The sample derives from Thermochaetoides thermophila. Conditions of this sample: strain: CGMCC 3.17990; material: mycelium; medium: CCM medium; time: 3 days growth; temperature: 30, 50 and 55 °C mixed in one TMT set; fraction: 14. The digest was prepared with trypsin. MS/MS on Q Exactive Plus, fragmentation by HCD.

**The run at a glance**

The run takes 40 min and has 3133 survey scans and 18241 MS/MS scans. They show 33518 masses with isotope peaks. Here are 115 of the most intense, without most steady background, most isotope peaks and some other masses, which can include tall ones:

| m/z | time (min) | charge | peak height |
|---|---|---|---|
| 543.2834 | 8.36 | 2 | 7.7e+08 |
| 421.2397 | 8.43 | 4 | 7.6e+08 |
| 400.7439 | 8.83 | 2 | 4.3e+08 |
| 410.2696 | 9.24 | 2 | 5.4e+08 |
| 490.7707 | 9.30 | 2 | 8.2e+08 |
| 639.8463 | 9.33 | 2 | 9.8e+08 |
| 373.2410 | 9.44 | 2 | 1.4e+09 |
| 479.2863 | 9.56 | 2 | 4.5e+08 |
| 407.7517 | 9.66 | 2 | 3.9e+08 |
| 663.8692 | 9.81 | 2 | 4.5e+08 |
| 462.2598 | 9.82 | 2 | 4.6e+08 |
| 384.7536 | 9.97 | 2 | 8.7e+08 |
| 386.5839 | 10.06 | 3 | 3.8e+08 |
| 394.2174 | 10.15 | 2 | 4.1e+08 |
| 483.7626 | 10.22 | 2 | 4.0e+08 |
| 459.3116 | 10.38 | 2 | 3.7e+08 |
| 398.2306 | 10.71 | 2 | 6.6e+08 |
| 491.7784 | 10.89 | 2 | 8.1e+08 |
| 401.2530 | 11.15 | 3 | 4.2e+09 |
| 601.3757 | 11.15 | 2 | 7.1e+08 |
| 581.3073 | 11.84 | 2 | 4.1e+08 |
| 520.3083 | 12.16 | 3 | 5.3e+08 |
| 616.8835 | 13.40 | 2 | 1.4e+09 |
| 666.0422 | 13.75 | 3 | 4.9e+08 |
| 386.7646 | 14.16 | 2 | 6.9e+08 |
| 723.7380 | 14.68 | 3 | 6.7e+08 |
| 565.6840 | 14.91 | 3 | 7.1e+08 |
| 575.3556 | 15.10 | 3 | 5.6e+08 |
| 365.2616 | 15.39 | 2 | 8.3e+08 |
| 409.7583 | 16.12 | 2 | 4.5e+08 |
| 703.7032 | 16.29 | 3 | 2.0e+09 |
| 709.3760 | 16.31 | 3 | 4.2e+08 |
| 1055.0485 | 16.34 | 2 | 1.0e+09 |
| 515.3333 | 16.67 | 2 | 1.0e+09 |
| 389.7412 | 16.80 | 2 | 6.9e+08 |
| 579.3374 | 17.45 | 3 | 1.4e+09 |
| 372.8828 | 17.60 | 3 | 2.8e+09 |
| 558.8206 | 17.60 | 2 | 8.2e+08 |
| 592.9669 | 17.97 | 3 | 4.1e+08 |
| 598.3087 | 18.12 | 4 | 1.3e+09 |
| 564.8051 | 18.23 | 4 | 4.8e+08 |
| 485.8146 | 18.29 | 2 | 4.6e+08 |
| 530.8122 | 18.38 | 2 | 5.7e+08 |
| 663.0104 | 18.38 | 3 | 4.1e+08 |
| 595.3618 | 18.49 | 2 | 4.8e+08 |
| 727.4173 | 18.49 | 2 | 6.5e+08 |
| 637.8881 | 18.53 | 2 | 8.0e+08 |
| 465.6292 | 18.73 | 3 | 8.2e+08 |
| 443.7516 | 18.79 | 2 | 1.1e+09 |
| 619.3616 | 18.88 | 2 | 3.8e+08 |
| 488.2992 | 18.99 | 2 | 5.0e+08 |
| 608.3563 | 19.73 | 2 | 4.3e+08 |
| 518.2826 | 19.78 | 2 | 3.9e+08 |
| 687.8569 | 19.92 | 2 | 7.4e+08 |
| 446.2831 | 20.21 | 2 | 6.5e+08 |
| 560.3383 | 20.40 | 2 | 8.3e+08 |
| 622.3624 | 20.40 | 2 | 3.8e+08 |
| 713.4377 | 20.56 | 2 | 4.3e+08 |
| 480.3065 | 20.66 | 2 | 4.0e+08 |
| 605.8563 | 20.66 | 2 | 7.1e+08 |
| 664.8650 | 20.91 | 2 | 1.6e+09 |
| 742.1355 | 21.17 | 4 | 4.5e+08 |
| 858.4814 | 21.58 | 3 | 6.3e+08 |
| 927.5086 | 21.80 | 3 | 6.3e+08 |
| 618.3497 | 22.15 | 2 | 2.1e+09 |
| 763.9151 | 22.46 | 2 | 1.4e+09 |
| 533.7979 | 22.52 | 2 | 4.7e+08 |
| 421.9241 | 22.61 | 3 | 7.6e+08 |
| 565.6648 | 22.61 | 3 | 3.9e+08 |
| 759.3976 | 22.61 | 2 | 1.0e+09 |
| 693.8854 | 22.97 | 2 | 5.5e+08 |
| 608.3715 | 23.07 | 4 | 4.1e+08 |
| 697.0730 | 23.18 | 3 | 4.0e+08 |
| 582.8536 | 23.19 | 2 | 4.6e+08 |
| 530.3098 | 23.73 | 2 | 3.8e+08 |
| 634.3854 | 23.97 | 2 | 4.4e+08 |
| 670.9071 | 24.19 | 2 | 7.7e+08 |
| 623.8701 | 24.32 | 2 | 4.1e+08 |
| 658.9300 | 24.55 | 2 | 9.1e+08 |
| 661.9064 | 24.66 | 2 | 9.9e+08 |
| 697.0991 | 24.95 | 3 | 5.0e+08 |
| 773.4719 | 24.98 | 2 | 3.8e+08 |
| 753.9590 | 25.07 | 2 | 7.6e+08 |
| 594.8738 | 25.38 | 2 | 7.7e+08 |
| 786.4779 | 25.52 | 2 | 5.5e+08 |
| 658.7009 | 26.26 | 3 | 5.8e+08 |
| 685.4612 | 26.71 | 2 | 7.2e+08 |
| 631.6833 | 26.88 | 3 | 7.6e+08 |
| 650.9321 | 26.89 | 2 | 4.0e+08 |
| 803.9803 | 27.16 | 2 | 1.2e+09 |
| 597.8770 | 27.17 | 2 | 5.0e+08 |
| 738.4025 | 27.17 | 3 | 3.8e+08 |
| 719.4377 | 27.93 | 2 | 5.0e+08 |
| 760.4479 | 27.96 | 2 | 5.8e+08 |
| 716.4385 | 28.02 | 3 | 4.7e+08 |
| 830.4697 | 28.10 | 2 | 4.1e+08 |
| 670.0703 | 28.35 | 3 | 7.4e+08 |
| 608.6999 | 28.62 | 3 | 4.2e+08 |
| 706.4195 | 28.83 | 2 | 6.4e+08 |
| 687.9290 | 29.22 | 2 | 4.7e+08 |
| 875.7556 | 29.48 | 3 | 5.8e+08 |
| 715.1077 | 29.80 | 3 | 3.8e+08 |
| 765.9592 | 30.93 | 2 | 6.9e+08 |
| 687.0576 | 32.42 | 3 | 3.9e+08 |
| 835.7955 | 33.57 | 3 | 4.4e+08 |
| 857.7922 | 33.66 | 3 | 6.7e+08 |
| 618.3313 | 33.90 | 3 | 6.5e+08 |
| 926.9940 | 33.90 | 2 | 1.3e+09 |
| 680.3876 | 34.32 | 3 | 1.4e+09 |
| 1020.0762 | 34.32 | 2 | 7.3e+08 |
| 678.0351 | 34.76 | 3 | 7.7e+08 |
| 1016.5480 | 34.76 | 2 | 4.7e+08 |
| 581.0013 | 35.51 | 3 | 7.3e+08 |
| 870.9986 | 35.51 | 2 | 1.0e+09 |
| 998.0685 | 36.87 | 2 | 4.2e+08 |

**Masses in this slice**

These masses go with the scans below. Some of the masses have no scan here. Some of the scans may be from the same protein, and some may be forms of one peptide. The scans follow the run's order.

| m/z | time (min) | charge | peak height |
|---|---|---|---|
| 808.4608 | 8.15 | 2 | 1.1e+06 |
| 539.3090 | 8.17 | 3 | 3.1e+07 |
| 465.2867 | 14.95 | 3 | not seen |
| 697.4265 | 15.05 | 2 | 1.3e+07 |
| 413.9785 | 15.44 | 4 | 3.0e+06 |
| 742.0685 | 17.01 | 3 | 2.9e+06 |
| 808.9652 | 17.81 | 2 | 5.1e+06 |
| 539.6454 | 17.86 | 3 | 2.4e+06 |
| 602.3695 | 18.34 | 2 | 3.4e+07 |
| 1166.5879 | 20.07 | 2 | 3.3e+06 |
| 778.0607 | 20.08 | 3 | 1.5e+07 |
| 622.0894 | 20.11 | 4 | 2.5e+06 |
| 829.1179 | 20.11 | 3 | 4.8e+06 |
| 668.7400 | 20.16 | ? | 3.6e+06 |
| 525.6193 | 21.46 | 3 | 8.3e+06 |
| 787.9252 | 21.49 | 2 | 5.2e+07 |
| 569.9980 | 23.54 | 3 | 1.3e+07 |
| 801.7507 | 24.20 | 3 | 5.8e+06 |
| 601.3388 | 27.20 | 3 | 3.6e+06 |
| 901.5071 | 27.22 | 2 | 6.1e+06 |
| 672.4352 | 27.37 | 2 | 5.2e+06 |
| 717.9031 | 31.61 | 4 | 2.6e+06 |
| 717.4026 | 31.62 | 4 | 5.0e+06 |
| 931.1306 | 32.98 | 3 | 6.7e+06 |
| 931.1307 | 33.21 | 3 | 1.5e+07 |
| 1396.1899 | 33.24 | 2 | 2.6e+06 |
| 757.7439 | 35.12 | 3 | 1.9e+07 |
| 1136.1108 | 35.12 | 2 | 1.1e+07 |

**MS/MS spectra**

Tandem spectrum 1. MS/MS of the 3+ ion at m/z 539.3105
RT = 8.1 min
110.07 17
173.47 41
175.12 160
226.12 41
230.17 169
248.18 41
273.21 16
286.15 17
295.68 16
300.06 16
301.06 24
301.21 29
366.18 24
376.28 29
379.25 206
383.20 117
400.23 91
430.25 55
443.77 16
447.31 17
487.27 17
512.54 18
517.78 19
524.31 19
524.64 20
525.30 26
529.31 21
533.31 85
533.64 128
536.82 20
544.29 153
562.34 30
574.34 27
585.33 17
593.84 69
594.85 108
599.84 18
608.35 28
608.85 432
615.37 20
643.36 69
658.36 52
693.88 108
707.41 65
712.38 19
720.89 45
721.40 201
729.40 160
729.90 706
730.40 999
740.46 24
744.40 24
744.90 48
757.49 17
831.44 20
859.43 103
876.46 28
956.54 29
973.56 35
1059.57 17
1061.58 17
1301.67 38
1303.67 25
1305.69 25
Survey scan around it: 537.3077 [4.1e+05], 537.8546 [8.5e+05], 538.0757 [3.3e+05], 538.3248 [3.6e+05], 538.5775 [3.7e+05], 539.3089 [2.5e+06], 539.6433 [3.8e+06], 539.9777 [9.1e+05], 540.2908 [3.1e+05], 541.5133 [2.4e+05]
Top candidate: [+229.1629]-AENVSEK[+229.1629]PQR - 0.99
Fragment ions: 175.12 y1; 226.12 internal PQ; 230.17 intact tag; 273.21 a1; 286.15 y2-NH3; 301.21 b1; 379.25 y4++; 383.20 y3-NH3; 400.23 y3; 430.25 b2; 443.77 y5++; 533.31 prec-H2O+++; 533.64 prec-NH3+++; 536.82 y7++; 544.29 b3; 574.34 internal SEK[+229.1629]; 585.33 y8-NH3++; 593.84 y8++; 599.84 b7-H2O++; 608.85 b7++; 615.37 a4; 643.36 b4; 658.36 y9++; 712.38 b5-H2O; 721.40 b9++; 740.46 y4-NH3; 757.49 y4; 831.44 a6; 859.43 b6; 956.54 y6-NH3; 973.56 y6

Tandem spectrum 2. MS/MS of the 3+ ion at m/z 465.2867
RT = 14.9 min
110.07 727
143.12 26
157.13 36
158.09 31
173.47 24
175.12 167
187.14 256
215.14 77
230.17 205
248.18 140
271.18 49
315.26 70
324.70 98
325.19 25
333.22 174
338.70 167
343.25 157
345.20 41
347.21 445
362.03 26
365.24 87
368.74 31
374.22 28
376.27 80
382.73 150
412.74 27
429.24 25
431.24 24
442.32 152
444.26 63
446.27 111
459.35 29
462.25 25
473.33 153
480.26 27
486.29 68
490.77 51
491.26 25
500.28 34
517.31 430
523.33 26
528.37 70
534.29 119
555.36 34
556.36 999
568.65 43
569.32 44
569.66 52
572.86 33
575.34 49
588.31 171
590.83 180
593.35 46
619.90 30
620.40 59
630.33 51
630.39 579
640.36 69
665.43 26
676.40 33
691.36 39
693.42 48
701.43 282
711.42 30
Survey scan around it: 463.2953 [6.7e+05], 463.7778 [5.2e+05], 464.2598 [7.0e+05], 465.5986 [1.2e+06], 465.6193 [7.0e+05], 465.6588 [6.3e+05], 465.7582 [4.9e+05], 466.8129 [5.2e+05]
Top candidate: [+229.1629]-IVNHAIAGTIR - 0.99
Fragment ions: 110.07 Imm-H; 158.09 y1-NH3; 175.12 y1; 187.14 internal TI-CO; 215.14 internal TI; 230.17 intact tag; 271.18 y2-NH3; 315.26 a1; 338.70 b4-NH3++; 343.25 b1; 347.21 b4++; 374.22 b5-NH3++; 382.73 b5++; 429.24 y4-NH3; 442.32 b2; 446.27 y4; 500.28 y5-NH3; 517.31 y5; 528.37 a3; 556.36 b3; 630.39 y6; 665.43 a4; 676.40 b4-NH3; 693.42 b4; 701.43 y7

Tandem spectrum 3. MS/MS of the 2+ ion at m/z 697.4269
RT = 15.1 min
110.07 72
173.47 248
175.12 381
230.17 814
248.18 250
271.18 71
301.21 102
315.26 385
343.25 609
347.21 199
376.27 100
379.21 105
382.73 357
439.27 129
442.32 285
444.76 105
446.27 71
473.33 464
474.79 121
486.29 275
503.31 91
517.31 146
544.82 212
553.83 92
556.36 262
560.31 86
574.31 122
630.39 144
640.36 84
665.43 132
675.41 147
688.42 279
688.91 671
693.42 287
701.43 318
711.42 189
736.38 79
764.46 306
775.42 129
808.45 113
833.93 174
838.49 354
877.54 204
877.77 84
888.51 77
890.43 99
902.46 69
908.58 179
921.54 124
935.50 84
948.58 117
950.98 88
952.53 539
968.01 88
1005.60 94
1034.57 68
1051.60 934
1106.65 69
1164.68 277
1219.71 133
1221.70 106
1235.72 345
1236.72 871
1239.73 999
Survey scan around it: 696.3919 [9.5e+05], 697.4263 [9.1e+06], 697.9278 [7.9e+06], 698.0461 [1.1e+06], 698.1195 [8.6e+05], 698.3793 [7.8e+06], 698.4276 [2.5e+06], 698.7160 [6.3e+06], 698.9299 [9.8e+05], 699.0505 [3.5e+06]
Same neutral mass as scan 2, in a different charge state and at about the same time. The peaks in common include that scan's b3, b4, b5++, y1, y4, y5, y6 and y7.
Top candidate: [+229.1629]-IVNHAIAGTIR - 0.99
Fragment ions: 110.07 Imm-H; 175.12 y1; 230.17 intact tag; 271.18 y2-NH3; 315.26 a1; 343.25 b1; 382.73 b5++; 439.27 b6++; 442.32 b2; 446.27 y4; 474.79 b7++; 503.31 b8++; 517.31 y5; 544.82 b9-H2O++; 553.83 b9++; 556.36 b3; 630.39 y6; 665.43 a4; 675.41 b4-H2O; 688.42 prec-H2O++; 688.91 prec-NH3++; 693.42 b4; 701.43 y7; 764.46 b5; 838.49 y8; 877.54 b6; 935.50 y9-NH3; 948.58 b7; 952.53 y9; 1005.60 b8; 1034.57 y10-NH3; 1051.60 y10; 1106.65 b9

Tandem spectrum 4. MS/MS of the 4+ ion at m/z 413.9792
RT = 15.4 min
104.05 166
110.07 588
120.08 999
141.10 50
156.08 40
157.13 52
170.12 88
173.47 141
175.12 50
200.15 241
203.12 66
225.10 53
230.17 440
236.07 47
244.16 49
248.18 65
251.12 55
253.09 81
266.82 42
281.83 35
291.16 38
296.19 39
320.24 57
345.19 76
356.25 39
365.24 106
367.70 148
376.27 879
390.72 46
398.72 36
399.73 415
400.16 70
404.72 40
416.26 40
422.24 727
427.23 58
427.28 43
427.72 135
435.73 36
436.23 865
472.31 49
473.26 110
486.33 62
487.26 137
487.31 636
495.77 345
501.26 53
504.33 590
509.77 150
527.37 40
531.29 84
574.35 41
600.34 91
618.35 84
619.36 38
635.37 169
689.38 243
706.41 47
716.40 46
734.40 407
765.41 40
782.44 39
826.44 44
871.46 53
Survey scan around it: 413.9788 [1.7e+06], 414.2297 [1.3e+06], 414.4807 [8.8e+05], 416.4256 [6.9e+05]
Top candidate: unassigned

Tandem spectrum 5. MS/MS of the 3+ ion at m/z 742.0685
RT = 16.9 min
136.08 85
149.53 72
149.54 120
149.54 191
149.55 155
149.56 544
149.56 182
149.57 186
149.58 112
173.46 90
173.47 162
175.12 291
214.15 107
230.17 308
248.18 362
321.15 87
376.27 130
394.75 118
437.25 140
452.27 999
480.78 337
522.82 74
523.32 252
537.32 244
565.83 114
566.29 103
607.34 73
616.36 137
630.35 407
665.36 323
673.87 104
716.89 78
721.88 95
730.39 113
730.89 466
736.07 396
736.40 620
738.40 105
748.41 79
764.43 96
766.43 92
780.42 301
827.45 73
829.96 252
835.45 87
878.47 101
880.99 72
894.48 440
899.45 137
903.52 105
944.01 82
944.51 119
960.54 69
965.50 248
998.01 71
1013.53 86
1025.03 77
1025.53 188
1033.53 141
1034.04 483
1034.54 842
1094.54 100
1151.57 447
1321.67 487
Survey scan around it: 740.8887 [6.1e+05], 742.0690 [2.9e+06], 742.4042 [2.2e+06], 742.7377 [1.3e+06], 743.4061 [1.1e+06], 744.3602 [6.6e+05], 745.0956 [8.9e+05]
Top candidate: [+229.1629]-K[+229.1629]NSDGIGESNVVEVYR - 0.99
Fragment ions: 136.08 Imm-Y; 175.12 y1; 230.17 intact tag; 321.15 y2-NH3; 394.75 b3++; 437.25 y3; 452.27 b4++; 480.78 b5++; 537.32 b6++; 565.83 b7++; 566.29 y4; 630.35 b8++; 665.36 y5; 673.87 b9++; 721.88 b10-H2O++; 730.89 b10++; 736.07 prec-H2O+++; 736.40 prec-NH3+++; 764.43 y6; 780.42 b11++; 829.96 b12++; 878.47 y7; 894.48 b13++; 903.52 b4; 944.01 b14++; 944.51 b14++ 13C; 960.54 b5; 965.50 y8; 1094.54 y9; 1151.57 y10; 1321.67 y12

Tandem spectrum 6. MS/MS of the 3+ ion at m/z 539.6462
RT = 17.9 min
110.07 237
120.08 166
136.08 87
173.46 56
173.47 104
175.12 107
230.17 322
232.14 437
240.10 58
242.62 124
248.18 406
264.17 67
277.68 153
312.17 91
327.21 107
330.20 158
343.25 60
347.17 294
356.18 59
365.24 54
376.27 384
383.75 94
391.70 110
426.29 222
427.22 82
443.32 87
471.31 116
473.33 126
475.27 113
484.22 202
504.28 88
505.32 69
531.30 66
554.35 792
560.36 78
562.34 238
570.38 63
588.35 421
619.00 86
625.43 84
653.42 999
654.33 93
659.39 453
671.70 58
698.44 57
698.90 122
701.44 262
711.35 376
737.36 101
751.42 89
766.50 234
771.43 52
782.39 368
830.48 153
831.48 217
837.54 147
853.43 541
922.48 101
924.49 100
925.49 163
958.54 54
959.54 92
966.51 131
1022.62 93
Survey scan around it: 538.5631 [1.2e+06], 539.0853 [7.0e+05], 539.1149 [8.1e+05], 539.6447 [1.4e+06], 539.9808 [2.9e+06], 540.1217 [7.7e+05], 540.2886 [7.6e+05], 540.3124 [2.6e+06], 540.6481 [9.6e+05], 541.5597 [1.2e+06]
Top candidate: [+229.1629]-STGLLEQPGEK[+229.1629] - 0.99
Fragment ions: 230.17 intact tag; 330.20 y4++; 376.27 y1; 475.27 b3; 505.32 y2; 560.36 a4; 562.34 y3; 588.35 b4; 659.39 y4; 701.44 b5; 830.48 b6; 958.54 b7

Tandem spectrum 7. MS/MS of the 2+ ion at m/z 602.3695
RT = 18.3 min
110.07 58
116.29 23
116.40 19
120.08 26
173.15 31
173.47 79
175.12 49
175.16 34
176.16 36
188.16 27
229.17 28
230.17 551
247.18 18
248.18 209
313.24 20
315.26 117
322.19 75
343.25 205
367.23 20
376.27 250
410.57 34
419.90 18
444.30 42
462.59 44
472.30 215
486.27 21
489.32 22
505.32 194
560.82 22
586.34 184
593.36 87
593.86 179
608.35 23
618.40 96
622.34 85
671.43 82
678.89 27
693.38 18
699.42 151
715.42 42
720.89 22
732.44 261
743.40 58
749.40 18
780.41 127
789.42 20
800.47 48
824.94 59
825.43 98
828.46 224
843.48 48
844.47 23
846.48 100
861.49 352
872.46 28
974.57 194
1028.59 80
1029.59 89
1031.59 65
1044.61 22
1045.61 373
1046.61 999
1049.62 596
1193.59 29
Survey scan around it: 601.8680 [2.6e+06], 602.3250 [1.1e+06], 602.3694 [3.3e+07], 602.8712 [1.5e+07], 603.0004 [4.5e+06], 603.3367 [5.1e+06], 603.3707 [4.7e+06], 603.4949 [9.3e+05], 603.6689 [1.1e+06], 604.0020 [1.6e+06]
Top candidate: [+229.1629]-IEGGLEK[+229.1629] - 0.85; or [+229.1629]-LEGGLEK[+229.1629] - 0.10
I/L variants: identical fragment masses.
Fragment ions (top candidate): 230.17 intact tag; 315.26 a1; 343.25 b1; 376.27 y1; 444.30 a2; 472.30 b2; 505.32 y2; 586.34 b4; 593.36 prec-H2O++; 593.86 prec-NH3++; 618.40 y3; 671.43 a5; 699.42 b5; 715.42 y5-NH3; 732.44 y5; 800.47 a6; 828.46 b6; 843.48 y6-H2O; 861.49 y6

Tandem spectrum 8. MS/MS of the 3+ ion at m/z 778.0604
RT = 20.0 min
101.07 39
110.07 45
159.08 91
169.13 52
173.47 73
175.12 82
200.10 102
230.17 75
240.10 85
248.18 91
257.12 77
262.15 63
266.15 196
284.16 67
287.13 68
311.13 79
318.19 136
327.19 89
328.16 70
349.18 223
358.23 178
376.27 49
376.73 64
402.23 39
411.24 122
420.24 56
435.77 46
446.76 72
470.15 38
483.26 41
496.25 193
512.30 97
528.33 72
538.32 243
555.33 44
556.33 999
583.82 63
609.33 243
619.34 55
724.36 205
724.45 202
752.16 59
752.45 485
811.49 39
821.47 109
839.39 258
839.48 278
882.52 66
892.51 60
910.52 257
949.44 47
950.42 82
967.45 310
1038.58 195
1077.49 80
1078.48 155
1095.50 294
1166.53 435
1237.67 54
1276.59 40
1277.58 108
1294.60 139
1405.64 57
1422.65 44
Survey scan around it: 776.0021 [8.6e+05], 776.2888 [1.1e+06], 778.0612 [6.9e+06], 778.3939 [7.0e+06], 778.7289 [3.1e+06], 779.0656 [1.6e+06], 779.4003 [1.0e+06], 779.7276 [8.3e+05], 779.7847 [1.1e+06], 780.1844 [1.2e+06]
Top candidate: [+229.1629]-GAPTPVSAQQAQQDDLFSSR - 0.99
Fragment ions: 101.07 Imm-Q; 159.08 internal SA; 175.12 y1; 200.10 internal AQ; 230.17 intact tag; 257.12 internal QQ; 262.15 y2; 266.15 internal PVS-H2O; 284.16 internal PVS; 287.13 internal SAQ; 328.16 internal AQQ; 349.18 y3; 358.23 b2; 483.26 internal PVSAQ; 496.25 y4; 528.33 a4; 538.32 b4-H2O; 556.33 b4; 609.33 y5; 724.36 y6; 724.45 a6; 752.45 b6; 821.47 b7-H2O; 839.39 y7; 839.48 b7; 882.52 a8; 892.51 b8-H2O; 910.52 b8; 949.44 y8-H2O; 950.42 y8-NH3; 967.45 y8; 1038.58 b9; 1077.49 y9-H2O; 1078.48 y9-NH3; 1095.50 y9; 1166.53 y10; 1237.67 b11; 1276.59 y11-H2O; 1277.58 y11-NH3; 1294.60 y11; 1405.64 y12-NH3; 1422.65 y12

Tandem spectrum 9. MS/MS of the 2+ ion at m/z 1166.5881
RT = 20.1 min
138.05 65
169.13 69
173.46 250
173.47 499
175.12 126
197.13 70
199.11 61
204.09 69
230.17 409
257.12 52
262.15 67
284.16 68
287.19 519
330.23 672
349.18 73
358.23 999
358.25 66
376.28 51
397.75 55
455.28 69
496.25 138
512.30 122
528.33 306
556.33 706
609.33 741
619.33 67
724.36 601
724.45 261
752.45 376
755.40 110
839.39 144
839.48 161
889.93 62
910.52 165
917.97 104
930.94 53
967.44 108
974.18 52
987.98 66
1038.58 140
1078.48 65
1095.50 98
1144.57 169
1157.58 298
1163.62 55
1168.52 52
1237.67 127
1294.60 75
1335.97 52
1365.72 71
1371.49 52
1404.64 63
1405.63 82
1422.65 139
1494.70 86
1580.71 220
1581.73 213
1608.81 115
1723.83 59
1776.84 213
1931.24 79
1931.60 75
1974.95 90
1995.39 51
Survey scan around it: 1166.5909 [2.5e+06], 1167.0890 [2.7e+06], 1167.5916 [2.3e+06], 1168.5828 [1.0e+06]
Same neutral mass as scan 8, at another charge and at about the same time. Shared peaks include that scan's y4, y5, y6, y7, y8, y9, y11 and y12.
Top candidate: [+229.1629]-GAPTPVSAQQAQQDDLFSSR - 0.99
Fragment ions: 169.13 internal PV-CO; 175.12 y1; 197.13 internal PV; 199.11 internal PT; 230.17 intact tag; 257.12 internal QQ; 262.15 y2; 284.16 internal PVS; 287.19 b1; 330.23 a2; 349.18 y3; 358.23 b2; 455.28 b3; 496.25 y4; 528.33 a4; 556.33 b4; 609.33 y5; 724.36 y6; 724.45 a6; 752.45 b6; 839.39 y7; 839.48 b7; 910.52 b8; 930.94 y17-NH3++; 967.44 y8; 987.98 y18++; 1038.58 b9; 1078.48 y9-NH3; 1095.50 y9; 1157.58 prec-H2O++; 1237.67 b11; 1294.60 y11; 1365.72 b12; 1404.64 y12-H2O; 1405.63 y12-NH3; 1422.65 y12; 1580.71 y14; 1608.81 b14; 1723.83 b15; 1776.84 y16; 1974.95 y18

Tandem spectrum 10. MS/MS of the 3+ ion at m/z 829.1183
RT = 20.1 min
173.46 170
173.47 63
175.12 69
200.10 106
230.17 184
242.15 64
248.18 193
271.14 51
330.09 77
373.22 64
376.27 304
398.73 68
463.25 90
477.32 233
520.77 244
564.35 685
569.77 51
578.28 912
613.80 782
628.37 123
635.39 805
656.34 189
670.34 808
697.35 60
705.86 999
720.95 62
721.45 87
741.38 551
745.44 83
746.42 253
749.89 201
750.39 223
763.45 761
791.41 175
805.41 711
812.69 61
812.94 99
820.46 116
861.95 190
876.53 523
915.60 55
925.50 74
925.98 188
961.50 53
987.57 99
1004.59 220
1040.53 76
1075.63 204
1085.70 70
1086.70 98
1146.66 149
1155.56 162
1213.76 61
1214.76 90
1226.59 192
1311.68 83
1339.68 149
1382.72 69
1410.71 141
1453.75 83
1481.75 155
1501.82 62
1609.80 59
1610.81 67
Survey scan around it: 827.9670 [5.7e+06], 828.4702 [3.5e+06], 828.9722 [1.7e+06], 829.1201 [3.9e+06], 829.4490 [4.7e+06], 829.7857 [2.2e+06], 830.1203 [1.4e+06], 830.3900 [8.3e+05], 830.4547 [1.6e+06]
Top candidate: [+229.1629]-RGANPAEDDALAAQLQASTK[+229.1629] - 0.99
Fragment ions: 200.10 internal AQ; 230.17 intact tag; 242.15 internal QL; 271.14 internal AAQ; 373.22 y5-H2O++; 376.27 y1; 398.73 b6++; 463.25 b7++; 477.32 y2; 520.77 b8++; 564.35 y3; 569.77 b9-NH3++; 578.28 b9++; 613.80 b10++; 628.37 b4; 635.39 y4; 670.34 b11++; 697.35 b12-NH3++; 705.86 b12++; 741.38 b13++; 745.44 y5-H2O; 746.42 y5-NH3; 763.45 y5; 805.41 b14++; 861.95 b15++; 876.53 y6; 925.50 b7; 925.98 b16++; 961.50 b17++; 987.57 y7-NH3; 1004.59 y7; 1040.53 b8; 1075.63 y8; 1146.66 y9; 1155.56 b9; 1226.59 b10; 1311.68 a11; 1339.68 b11; 1382.72 a12; 1410.71 b12; 1453.75 a13; 1481.75 b13; 1609.80 b14; 1610.81 b14 13C

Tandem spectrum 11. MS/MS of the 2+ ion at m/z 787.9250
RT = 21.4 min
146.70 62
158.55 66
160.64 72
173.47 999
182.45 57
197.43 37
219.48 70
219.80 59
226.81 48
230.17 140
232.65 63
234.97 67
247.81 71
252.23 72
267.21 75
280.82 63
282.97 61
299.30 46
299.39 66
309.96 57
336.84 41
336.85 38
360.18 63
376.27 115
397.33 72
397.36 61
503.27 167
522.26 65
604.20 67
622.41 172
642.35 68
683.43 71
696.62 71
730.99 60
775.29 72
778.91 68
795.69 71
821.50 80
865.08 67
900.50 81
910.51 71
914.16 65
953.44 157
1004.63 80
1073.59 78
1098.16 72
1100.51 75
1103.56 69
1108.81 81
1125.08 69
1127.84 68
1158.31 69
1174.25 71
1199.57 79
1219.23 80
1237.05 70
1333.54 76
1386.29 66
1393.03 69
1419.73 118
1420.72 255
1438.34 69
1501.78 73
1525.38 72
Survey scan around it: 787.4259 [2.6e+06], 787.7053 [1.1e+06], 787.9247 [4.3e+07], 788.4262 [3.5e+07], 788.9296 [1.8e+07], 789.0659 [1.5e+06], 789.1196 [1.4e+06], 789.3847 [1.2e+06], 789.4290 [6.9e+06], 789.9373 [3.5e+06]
Top candidate: [+229.1629]-GTDATYDFVK[+229.1629] - 0.95
Fragment ions: 230.17 intact tag; 376.27 y1; 503.27 b3; 622.41 y3; 778.91 prec-H2O++; 900.50 y5; 953.44 b7; 1100.51 b8; 1199.57 b9

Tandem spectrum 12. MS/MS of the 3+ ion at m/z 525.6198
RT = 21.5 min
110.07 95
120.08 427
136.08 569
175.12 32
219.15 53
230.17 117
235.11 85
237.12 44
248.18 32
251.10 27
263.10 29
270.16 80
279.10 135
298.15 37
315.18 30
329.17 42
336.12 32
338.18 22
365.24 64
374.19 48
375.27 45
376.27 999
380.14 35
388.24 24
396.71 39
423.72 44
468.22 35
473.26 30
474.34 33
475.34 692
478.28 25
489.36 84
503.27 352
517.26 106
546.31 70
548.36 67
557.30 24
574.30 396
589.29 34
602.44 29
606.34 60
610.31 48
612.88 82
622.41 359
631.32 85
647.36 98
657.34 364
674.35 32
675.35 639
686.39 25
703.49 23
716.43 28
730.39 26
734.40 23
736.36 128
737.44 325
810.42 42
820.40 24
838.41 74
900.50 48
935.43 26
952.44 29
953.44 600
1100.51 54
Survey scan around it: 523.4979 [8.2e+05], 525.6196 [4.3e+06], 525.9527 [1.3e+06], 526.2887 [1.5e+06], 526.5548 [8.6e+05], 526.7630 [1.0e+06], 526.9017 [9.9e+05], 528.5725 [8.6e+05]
Same neutral mass as scan 11, at another charge and at about the same time. The peaks in common include that scan's b3, b7, b8, y1, y3 and y5.
Top candidate: [+229.1629]-GTDATYDFVK[+229.1629] - 0.99
Fragment ions: 120.08 Imm-F; 136.08 Imm-Y; 230.17 intact tag; 235.11 internal DF-CO; 251.10 internal YD-CO; 263.10 internal DF; 279.10 internal YD; 376.27 y1; 388.24 b2; 475.34 y2; 503.27 b3; 546.31 a4; 574.30 b4; 622.41 y3; 647.36 a5; 657.34 b5-H2O; 675.35 b5; 737.44 y4; 810.42 a6; 820.40 b6-H2O; 838.41 b6; 900.50 y5; 935.43 b7-H2O; 953.44 b7; 1100.51 b8

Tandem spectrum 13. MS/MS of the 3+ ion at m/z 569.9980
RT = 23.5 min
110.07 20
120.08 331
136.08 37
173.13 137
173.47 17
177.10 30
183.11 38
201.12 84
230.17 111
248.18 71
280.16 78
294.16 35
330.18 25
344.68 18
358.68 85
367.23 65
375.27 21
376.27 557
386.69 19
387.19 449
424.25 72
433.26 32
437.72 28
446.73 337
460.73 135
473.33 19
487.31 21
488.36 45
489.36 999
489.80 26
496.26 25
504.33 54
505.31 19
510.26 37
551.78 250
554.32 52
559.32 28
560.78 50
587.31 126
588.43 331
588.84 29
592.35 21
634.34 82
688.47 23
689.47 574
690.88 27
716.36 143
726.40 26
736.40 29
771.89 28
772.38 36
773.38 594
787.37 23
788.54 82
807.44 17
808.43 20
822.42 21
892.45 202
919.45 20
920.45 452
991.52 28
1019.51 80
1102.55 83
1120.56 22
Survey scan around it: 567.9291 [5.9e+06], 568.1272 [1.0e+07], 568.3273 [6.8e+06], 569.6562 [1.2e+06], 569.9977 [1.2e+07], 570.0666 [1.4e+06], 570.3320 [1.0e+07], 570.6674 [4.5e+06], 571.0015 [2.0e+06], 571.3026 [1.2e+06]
Top candidate: [+229.1629]-HGYEGFVTVLK[+229.1629] - 0.99
Fragment ions: 110.07 Imm-H; 120.08 Imm-F; 136.08 Imm-Y; 173.13 internal VT-CO; 183.11 internal VT-H2O; 201.12 internal VT; 230.17 intact tag; 294.16 b3++; 358.68 b4++; 367.23 b1; 376.27 y1; 387.19 b5++; 424.25 b2; 460.73 b6++; 489.36 y2; 510.26 b7++; 551.78 b8-H2O++; 559.32 a3; 560.78 b8++; 587.31 b3; 588.43 y3; 689.47 y4; 716.36 b4; 773.38 b5; 788.54 y5; 892.45 a6; 920.45 b6; 991.52 a7; 1019.51 b7; 1102.55 b8-H2O; 1120.56 b8

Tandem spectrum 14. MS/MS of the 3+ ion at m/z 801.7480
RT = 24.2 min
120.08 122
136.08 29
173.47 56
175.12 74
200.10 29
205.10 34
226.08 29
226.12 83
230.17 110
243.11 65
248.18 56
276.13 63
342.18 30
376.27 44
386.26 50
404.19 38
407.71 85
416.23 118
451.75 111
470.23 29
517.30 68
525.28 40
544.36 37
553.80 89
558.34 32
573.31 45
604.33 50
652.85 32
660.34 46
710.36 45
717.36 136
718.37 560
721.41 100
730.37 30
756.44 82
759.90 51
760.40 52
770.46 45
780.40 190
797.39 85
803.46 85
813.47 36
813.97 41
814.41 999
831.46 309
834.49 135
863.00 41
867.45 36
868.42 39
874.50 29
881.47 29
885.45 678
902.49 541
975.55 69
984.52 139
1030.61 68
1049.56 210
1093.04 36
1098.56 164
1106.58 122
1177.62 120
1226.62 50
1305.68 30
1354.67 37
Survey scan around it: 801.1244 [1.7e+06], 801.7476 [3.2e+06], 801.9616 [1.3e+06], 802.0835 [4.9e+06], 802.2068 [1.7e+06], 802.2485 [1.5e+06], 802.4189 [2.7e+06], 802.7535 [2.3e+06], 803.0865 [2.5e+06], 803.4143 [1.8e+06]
Top candidate: [+229.1629]-GVMSNIAFGAQNVAPGSGVQNR - 0.99
Fragment ions: 120.08 Imm-F; 175.12 y1; 200.10 internal AQ; 205.10 internal FG; 226.12 internal APG; 230.17 intact tag; 243.11 internal QN; 276.13 internal AFG; 342.18 internal QNV; 386.26 b2; 404.19 internal FGAQ; 407.71 y8++; 517.30 b3; 573.31 y5; 604.33 b4; 660.34 y6; 717.36 y7; 718.37 b5; 797.39 y8-NH3; 803.46 a6; 814.41 y8; 831.46 b6; 867.45 y9-H2O; 868.42 y9-NH3; 874.50 a7; 885.45 y9; 902.49 b7; 984.52 y10; 1049.56 b8; 1098.56 y11; 1106.58 b9; 1177.62 b10; 1226.62 y12; 1305.68 b11; 1354.67 y14

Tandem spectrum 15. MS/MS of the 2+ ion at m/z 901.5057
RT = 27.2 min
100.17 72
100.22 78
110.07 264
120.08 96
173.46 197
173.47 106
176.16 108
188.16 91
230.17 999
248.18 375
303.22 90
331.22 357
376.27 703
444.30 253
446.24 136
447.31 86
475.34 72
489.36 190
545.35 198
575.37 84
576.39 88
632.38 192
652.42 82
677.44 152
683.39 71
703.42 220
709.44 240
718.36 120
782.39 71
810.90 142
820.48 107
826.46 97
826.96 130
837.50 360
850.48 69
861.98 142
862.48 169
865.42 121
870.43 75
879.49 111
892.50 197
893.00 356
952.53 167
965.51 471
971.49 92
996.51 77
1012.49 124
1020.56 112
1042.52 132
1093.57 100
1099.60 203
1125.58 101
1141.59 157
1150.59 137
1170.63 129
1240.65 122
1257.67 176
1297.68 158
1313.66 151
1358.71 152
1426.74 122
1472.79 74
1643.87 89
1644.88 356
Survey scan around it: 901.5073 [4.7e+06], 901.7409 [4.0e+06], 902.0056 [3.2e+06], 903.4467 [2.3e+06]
Top candidate: [+229.1629]-TLTSAFDQGYLK[+229.1629] - 0.99
Fragment ions: 120.08 Imm-F; 230.17 intact tag; 303.22 a1; 331.22 b1; 376.27 y1; 444.30 b2; 489.36 y2; 545.35 b3; 632.38 b4; 652.42 y3; 703.42 b5; 709.44 y4; 820.48 y5-NH3; 837.50 y5; 850.48 b6; 892.50 prec-H2O++; 893.00 prec-NH3++; 952.53 y6; 965.51 b7; 1093.57 b8; 1099.60 y7; 1150.59 b9; 1170.63 y8; 1257.67 y9; 1313.66 b10; 1358.71 y10; 1426.74 b11

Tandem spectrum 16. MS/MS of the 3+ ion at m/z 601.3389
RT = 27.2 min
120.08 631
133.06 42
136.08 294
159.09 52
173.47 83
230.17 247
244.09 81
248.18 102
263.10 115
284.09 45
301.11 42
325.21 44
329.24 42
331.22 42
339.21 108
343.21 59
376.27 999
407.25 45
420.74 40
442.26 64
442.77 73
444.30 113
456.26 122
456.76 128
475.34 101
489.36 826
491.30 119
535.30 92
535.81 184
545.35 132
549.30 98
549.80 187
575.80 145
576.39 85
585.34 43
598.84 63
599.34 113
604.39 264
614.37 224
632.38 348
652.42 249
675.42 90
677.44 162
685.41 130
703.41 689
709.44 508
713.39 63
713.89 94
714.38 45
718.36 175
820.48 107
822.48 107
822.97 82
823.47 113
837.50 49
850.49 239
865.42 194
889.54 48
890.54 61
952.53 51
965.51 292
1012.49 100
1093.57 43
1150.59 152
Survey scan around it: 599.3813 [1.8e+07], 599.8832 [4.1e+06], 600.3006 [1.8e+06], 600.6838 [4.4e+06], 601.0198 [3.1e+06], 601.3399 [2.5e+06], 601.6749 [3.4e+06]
Same neutral mass as scan 15, at another charge and at about the same time. The peaks in common include scan 15's b8, b9, y1, y2, y3, y4, y5 and y6.
Top candidate: [+229.1629]-TLTSAFDQGYLK[+229.1629] - 0.99
Fragment ions: 120.08 Imm-F; 136.08 Imm-Y; 230.17 intact tag; 244.09 internal DQ; 263.10 internal FD; 301.11 internal DQG; 331.22 b1; 376.27 y1; 444.30 b2; 489.36 y2; 545.35 b3; 604.39 a4; 614.37 b4-H2O; 632.38 b4; 652.42 y3; 675.42 a5; 685.41 b5-H2O; 703.41 b5; 709.44 y4; 820.48 y5-NH3; 837.50 y5; 850.49 b6; 952.53 y6; 965.51 b7; 1093.57 b8; 1150.59 b9

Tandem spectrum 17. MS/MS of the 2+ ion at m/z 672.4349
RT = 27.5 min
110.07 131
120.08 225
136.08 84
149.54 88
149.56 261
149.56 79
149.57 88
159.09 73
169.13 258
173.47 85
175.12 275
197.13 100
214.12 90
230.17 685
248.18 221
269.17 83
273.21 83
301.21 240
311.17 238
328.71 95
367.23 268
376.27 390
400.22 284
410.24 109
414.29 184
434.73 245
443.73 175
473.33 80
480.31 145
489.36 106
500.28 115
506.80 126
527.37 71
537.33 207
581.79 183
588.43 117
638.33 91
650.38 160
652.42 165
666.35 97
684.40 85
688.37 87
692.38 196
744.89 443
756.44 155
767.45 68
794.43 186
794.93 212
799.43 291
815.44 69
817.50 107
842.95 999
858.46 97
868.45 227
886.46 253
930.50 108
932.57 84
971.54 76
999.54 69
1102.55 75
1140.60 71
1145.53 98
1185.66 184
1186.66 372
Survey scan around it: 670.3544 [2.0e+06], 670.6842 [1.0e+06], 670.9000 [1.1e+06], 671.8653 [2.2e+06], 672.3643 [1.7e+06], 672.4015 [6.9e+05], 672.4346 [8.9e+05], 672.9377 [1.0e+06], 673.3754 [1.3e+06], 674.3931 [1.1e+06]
Top candidate: [+229.1629]-ALINDVLK[+229.1629] - 0.80
Fragment ions: 230.17 intact tag; 273.21 a1; 301.21 b1; 376.27 y1; 414.29 b2; 489.36 y2; 527.37 b3; 588.43 y3; 756.44 b5; 817.50 y5

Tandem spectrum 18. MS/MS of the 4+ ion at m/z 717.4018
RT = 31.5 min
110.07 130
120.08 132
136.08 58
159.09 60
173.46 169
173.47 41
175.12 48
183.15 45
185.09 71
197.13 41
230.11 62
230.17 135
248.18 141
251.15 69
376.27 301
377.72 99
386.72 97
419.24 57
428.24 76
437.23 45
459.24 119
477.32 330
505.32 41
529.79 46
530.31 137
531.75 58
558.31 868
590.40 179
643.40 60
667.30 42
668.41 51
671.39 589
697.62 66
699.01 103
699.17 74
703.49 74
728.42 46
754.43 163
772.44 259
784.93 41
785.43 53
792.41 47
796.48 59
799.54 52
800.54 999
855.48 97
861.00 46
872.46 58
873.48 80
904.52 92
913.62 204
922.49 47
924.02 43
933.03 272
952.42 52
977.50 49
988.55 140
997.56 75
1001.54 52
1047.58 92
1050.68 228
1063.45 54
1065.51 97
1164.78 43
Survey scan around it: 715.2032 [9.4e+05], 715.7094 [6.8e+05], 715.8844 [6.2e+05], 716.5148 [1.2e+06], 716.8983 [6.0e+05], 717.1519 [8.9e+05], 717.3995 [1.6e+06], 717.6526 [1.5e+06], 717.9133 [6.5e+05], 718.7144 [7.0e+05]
Top candidate: [+229.1629]-DGGVITTQGSENQWLHLPLITK[+229.1629] with an M+1 precursor - 0.99
Fragment ions: 110.07 Imm-H; 159.09 Imm-W; 230.11 internal TQ; 230.17 intact tag; 251.15 internal LH; 376.27 y1; 437.23 internal WLH; 459.24 b3; 477.32 y2; 530.31 a4; 558.31 b4; 590.40 y3; 643.40 a5; 671.39 b5; 703.49 y4; 754.43 b6-H2O; 772.44 b6; 796.48 y11++; 800.54 y5; 855.48 b7-H2O; 861.00 y12++; 904.52 y13++; 913.62 y6; 924.02 y14-H2O++; 933.03 y14++; 988.55 y15-NH3++; 1001.54 b8; 1047.58 y16++; 1050.68 y7

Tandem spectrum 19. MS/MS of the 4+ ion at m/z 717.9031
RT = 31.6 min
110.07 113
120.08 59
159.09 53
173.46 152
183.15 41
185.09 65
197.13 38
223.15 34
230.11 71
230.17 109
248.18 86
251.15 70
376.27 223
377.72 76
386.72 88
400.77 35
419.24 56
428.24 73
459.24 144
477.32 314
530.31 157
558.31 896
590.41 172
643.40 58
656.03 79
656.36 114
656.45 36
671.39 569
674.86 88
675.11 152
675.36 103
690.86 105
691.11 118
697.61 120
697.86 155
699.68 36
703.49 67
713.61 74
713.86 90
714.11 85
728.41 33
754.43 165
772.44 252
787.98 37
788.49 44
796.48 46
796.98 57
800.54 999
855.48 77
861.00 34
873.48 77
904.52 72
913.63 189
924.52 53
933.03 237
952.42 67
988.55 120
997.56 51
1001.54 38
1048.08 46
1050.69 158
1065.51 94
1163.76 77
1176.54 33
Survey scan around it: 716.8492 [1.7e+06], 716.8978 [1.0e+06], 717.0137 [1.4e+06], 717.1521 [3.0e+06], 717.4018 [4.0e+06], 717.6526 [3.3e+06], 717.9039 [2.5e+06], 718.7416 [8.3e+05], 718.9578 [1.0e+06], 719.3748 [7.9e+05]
Top candidate: [+229.1629]-DGGVITTQGSENQWLHLPLITK[+229.1629] with an M+3 precursor - 0.99
Fragment ions: 110.07 Imm-H; 159.09 Imm-W; 223.15 internal LH-CO; 230.11 internal TQ; 230.17 intact tag; 251.15 internal LH; 376.27 y1; 400.77 y5++; 459.24 b3; 477.32 y2; 530.31 a4; 558.31 b4; 590.41 y3; 643.40 a5; 671.39 b5; 703.49 y4; 754.43 b6-H2O; 772.44 b6; 796.48 y11++; 796.98 y11++ 13C; 800.54 y5; 855.48 b7-H2O; 861.00 y12++; 873.48 b7; 904.52 y13++; 913.63 y6; 924.52 y14-NH3++; 933.03 y14++; 988.55 y15-NH3++; 1001.54 b8; 1050.69 y7; 1163.76 y8

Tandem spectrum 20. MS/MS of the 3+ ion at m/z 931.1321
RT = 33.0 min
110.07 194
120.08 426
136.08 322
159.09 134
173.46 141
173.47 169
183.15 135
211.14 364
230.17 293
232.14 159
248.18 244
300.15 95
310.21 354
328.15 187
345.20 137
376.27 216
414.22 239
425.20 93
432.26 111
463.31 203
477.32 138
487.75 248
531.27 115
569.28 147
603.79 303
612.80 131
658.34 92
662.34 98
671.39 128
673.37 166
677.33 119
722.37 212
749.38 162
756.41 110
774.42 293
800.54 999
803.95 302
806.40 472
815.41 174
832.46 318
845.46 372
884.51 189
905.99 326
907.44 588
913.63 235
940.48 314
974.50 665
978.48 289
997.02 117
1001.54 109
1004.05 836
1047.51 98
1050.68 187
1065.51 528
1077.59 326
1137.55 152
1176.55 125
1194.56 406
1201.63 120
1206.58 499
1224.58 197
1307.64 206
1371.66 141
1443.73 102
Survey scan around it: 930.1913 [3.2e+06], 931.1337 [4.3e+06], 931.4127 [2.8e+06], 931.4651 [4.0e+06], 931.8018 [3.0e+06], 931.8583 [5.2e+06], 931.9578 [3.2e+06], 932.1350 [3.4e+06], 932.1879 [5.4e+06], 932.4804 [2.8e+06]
Top candidate: [+229.1629]-LSN[+0.9840]GATAEYSFLLESATGSTETVGR - 0.95
Fragment ions: 120.08 Imm-F; 136.08 Imm-Y; 230.17 intact tag; 232.14 y2; 432.26 y4; 662.34 y6; 673.37 b5; 749.38 y7; 756.41 b6-H2O; 774.42 b6; 806.40 y8; 845.46 b7; 907.44 y9; 974.50 b8; 978.48 y10; 1047.51 y11-H2O; 1065.51 y11; 1137.55 b9; 1176.55 y12-H2O; 1194.56 y12; 1206.58 b10-H2O; 1224.58 b10; 1307.64 y13; 1371.66 b11

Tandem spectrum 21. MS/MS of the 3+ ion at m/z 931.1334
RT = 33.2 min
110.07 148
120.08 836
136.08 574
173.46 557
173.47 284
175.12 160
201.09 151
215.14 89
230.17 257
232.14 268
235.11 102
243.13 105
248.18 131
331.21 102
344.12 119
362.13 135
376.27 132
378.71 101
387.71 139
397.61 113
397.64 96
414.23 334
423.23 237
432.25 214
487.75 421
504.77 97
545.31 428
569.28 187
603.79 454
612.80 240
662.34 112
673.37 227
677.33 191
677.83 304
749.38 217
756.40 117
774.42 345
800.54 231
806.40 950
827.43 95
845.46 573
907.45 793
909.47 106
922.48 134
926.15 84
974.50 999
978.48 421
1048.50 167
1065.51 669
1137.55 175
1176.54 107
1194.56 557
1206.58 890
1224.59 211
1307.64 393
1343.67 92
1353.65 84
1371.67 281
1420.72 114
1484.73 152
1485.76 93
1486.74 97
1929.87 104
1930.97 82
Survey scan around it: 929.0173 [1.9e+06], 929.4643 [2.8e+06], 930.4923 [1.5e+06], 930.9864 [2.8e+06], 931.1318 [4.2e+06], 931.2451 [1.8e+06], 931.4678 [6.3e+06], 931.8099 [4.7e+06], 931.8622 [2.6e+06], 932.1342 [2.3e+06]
The same precursor as scan 20 and at about the same time. Recurring here: scan 20's y6, y7, y8, y9, y10, y11, y12 and y13.
Top candidate: [+229.1629]-LSN[+0.9840]GATAEYSFLLESATGSTETVGR - 0.95
Fragment ions: 120.08 Imm-F; 136.08 Imm-Y; 175.12 y1; 201.09 internal AE; 215.14 internal LE-CO; 230.17 intact tag; 232.14 y2; 235.11 internal SF; 243.13 internal LE; 331.21 y3; 432.25 y4; 545.31 b3; 662.34 y6; 673.37 b5; 749.38 y7; 756.40 b6-H2O; 774.42 b6; 806.40 y8; 845.46 b7; 907.45 y9; 974.50 b8; 978.48 y10; 1065.51 y11; 1137.55 b9; 1176.54 y12-H2O; 1194.56 y12; 1206.58 b10-H2O; 1224.59 b10; 1307.64 y13; 1343.67 a11; 1353.65 b11-H2O; 1371.67 b11; 1420.72 y14; 1484.73 b12

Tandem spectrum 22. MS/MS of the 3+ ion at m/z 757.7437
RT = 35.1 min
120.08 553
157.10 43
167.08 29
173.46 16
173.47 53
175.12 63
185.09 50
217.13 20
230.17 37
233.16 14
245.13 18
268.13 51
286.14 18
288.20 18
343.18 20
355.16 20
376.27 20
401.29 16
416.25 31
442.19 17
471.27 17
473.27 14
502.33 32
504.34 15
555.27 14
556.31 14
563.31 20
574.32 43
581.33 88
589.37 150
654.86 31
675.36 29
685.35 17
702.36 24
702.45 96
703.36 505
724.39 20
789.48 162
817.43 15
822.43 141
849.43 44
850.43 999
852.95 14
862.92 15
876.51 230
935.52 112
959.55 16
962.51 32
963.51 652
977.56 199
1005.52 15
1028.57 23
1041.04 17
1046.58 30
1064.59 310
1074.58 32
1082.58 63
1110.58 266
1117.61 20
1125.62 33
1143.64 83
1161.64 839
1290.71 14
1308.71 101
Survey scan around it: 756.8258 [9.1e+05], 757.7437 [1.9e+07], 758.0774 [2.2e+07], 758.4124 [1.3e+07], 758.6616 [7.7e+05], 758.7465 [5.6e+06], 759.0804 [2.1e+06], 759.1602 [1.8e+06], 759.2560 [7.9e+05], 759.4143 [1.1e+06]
Top candidate: [+229.1629]-WGTEFIFPSTSSISTLIR - 0.99
Fragment ions: 120.08 Imm-F; 157.10 internal PS-CO; 167.08 internal PS-H2O; 175.12 y1; 185.09 internal PS; 217.13 internal FP-CO; 230.17 intact tag; 245.13 internal FP; 268.13 internal PST-H2O; 286.14 internal PST; 288.20 y2; 401.29 y3; 416.25 b1; 473.27 b2; 502.33 y4; 556.31 b3-H2O; 574.32 b3; 581.33 y11++; 589.37 y5; 654.86 y12++; 675.36 a4; 685.35 b4-H2O; 702.45 y6; 703.36 b4; 789.48 y7; 822.43 a5; 850.43 b5; 876.51 y8; 935.52 a6; 959.55 y9-H2O; 963.51 b6; 977.56 y9; 1046.58 y10-H2O; 1064.59 y10; 1082.58 a7; 1110.58 b7; 1143.64 y11-H2O; 1161.64 y11; 1290.71 y12-H2O; 1308.71 y12

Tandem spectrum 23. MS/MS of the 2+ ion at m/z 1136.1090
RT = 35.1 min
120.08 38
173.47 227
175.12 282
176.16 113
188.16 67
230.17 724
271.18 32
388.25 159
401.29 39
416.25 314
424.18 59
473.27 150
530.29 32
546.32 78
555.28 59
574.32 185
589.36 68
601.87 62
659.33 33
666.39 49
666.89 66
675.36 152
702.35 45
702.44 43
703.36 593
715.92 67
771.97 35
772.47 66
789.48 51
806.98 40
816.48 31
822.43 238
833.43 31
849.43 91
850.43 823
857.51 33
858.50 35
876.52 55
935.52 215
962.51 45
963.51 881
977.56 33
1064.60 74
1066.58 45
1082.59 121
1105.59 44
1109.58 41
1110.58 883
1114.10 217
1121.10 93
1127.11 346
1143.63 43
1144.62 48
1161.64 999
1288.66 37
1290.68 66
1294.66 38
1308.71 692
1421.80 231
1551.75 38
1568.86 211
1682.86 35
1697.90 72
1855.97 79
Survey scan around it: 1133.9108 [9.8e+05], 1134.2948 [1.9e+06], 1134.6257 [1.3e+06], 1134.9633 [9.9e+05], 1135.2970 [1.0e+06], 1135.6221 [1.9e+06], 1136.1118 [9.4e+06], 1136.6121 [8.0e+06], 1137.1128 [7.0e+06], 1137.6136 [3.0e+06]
Same neutral mass as scan 22, in a different charge state and at about the same time. The peaks in common include scan 22's y5, y6, y7, y8, y9, y10, y11 and y12.
Top candidate: [+229.1629]-WGTEFIFPSTSSISTLIR - 0.99
Fragment ions: 120.08 Imm-F; 175.12 y1; 230.17 intact tag; 271.18 y2-NH3; 388.25 a1; 401.29 y3; 416.25 b1; 473.27 b2; 546.32 a3; 574.32 b3; 589.36 y5; 675.36 a4; 702.44 y6; 703.36 b4; 789.48 y7; 822.43 a5; 850.43 b5; 858.50 y8-H2O; 876.52 y8; 935.52 a6; 963.51 b6; 977.56 y9; 1064.60 y10; 1082.59 a7; 1110.58 b7; 1127.11 prec-H2O++; 1143.63 y11-H2O; 1144.62 y11-NH3; 1161.64 y11; 1294.66 b9; 1308.71 y12; 1421.80 y13; 1551.75 b12-H2O; 1568.86 y14; 1682.86 b13; 1697.90 y15; 1855.97 y17

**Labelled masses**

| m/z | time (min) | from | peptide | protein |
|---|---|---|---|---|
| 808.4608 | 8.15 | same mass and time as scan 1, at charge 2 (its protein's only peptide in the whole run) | [+229.1629]-AENVSEK[+229.1629]PQR | Uncharacterized protein (G0RZP6) (rests on one peptide) |
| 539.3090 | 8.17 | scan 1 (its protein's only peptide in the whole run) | [+229.1629]-AENVSEK[+229.1629]PQR | Uncharacterized protein (G0RZP6) (rests on one peptide) |
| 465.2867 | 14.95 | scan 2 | [+229.1629]-IVNHAIAGTIR | Anthranilate synthase component I-like protein (G0S9D5) |
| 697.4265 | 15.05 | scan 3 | [+229.1629]-IVNHAIAGTIR | Anthranilate synthase component I-like protein (G0S9D5) |
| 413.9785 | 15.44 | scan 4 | unknown | - |
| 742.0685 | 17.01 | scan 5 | [+229.1629]-K[+229.1629]NSDGIGESNVVEVYR | LAA1-like C-terminal TPR repeats domain-containing protein (G0S6W2) |
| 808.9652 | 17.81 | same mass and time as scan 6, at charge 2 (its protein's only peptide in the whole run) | [+229.1629]-STGLLEQPGEK[+229.1629] | Transmembrane 9 superfamily member (G0S3R4) (rests on one peptide) |
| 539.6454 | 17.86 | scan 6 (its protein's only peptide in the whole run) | [+229.1629]-STGLLEQPGEK[+229.1629] | Transmembrane 9 superfamily member (G0S3R4) (rests on one peptide) |
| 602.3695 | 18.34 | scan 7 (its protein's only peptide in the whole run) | [+229.1629]-IEGGLEK[+229.1629] | NADH-ubiquinone oxidoreductase-like protein (G0S8H4) (rests on one peptide) |
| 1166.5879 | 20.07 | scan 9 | [+229.1629]-GAPTPVSAQQAQQDDLFSSR | NOT2/NOT3/NOT5 C-terminal domain-containing protein (G0S5I2) |
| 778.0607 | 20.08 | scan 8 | [+229.1629]-GAPTPVSAQQAQQDDLFSSR | NOT2/NOT3/NOT5 C-terminal domain-containing protein (G0S5I2) |
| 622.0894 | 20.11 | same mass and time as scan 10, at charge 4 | [+229.1629]-RGANPAEDDALAAQLQASTK[+229.1629] | Anthranilate synthase component I-like protein (G0S9D5) |
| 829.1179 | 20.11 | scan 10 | [+229.1629]-RGANPAEDDALAAQLQASTK[+229.1629] | Anthranilate synthase component I-like protein (G0S9D5) |
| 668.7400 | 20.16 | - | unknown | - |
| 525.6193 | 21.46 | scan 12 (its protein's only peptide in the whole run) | [+229.1629]-GTDATYDFVK[+229.1629] | Pyrroloquinoline quinone-dependent pyranose dehydrogenase beta-propeller domain-containing protein (G0SEP0) (rests on one peptide) |
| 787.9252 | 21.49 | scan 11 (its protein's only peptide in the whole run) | [+229.1629]-GTDATYDFVK[+229.1629] | Pyrroloquinoline quinone-dependent pyranose dehydrogenase beta-propeller domain-containing protein (G0SEP0) (rests on one peptide) |
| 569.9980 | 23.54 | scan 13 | [+229.1629]-HGYEGFVTVLK[+229.1629] | Anthranilate synthase component I-like protein (G0S9D5) |
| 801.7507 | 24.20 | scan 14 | [+229.1629]-GVMSNIAFGAQNVAPGSGVQNR | NOT2/NOT3/NOT5 C-terminal domain-containing protein (G0S5I2) |
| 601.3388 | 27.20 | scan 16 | [+229.1629]-TLTSAFDQGYLK[+229.1629] | cellulase (G0SC45) |
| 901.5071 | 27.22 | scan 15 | [+229.1629]-TLTSAFDQGYLK[+229.1629] | cellulase (G0SC45) |
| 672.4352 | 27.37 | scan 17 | [+229.1629]-ALINDVLK[+229.1629] (uncertain) | LAA1-like C-terminal TPR repeats domain-containing protein (G0S6W2), if the peptide is right |
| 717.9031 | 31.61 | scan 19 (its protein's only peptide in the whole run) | [+229.1629]-DGGVITTQGSENQWLHLPLITK[+229.1629] with an M+3 precursor | Spermidine synthase-like protein (G0SE62) (rests on one peptide) |
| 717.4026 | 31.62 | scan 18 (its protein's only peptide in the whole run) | [+229.1629]-DGGVITTQGSENQWLHLPLITK[+229.1629] with an M+1 precursor | Spermidine synthase-like protein (G0SE62) (rests on one peptide) |
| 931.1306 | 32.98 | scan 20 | [+229.1629]-LSN[+0.9840]GATAEYSFLLESATGSTETVGR | Anthranilate synthase component I-like protein (G0S9D5) |
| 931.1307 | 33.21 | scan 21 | [+229.1629]-LSN[+0.9840]GATAEYSFLLESATGSTETVGR | Anthranilate synthase component I-like protein (G0S9D5) |
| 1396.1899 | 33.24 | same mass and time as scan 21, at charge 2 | [+229.1629]-LSN[+0.9840]GATAEYSFLLESATGSTETVGR | Anthranilate synthase component I-like protein (G0S9D5) |
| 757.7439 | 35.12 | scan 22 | [+229.1629]-WGTEFIFPSTSSISTLIR | cellulase (G0SC45) |
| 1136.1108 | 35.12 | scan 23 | [+229.1629]-WGTEFIFPSTSSISTLIR | cellulase (G0SC45) |

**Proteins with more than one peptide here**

- Scans 2, 3, 10, 13, 20 and 21: 4 peptides of Anthranilate synthase component I-like protein (CTHT_0045450, G0S9D5, Chaetomium thermophilum). These scans cover residues 260-284, 445-455 and 543-573 of its 781 residues.
- Scans 8, 9 and 14: 2 peptides of NOT2/NOT3/NOT5 C-terminal domain-containing protein (CTHT_0033050, G0S5I2, Chaetomium thermophilum). These scans cover residues 18-37 and 83-104 of its 367 residues.
- Scans 15, 16, 22 and 23: 2 peptides of cellulase (CTHT_0055880, G0SC45, Chaetomium thermophilum). These scans cover residues 113-130 and 149-160 of its 385 residues.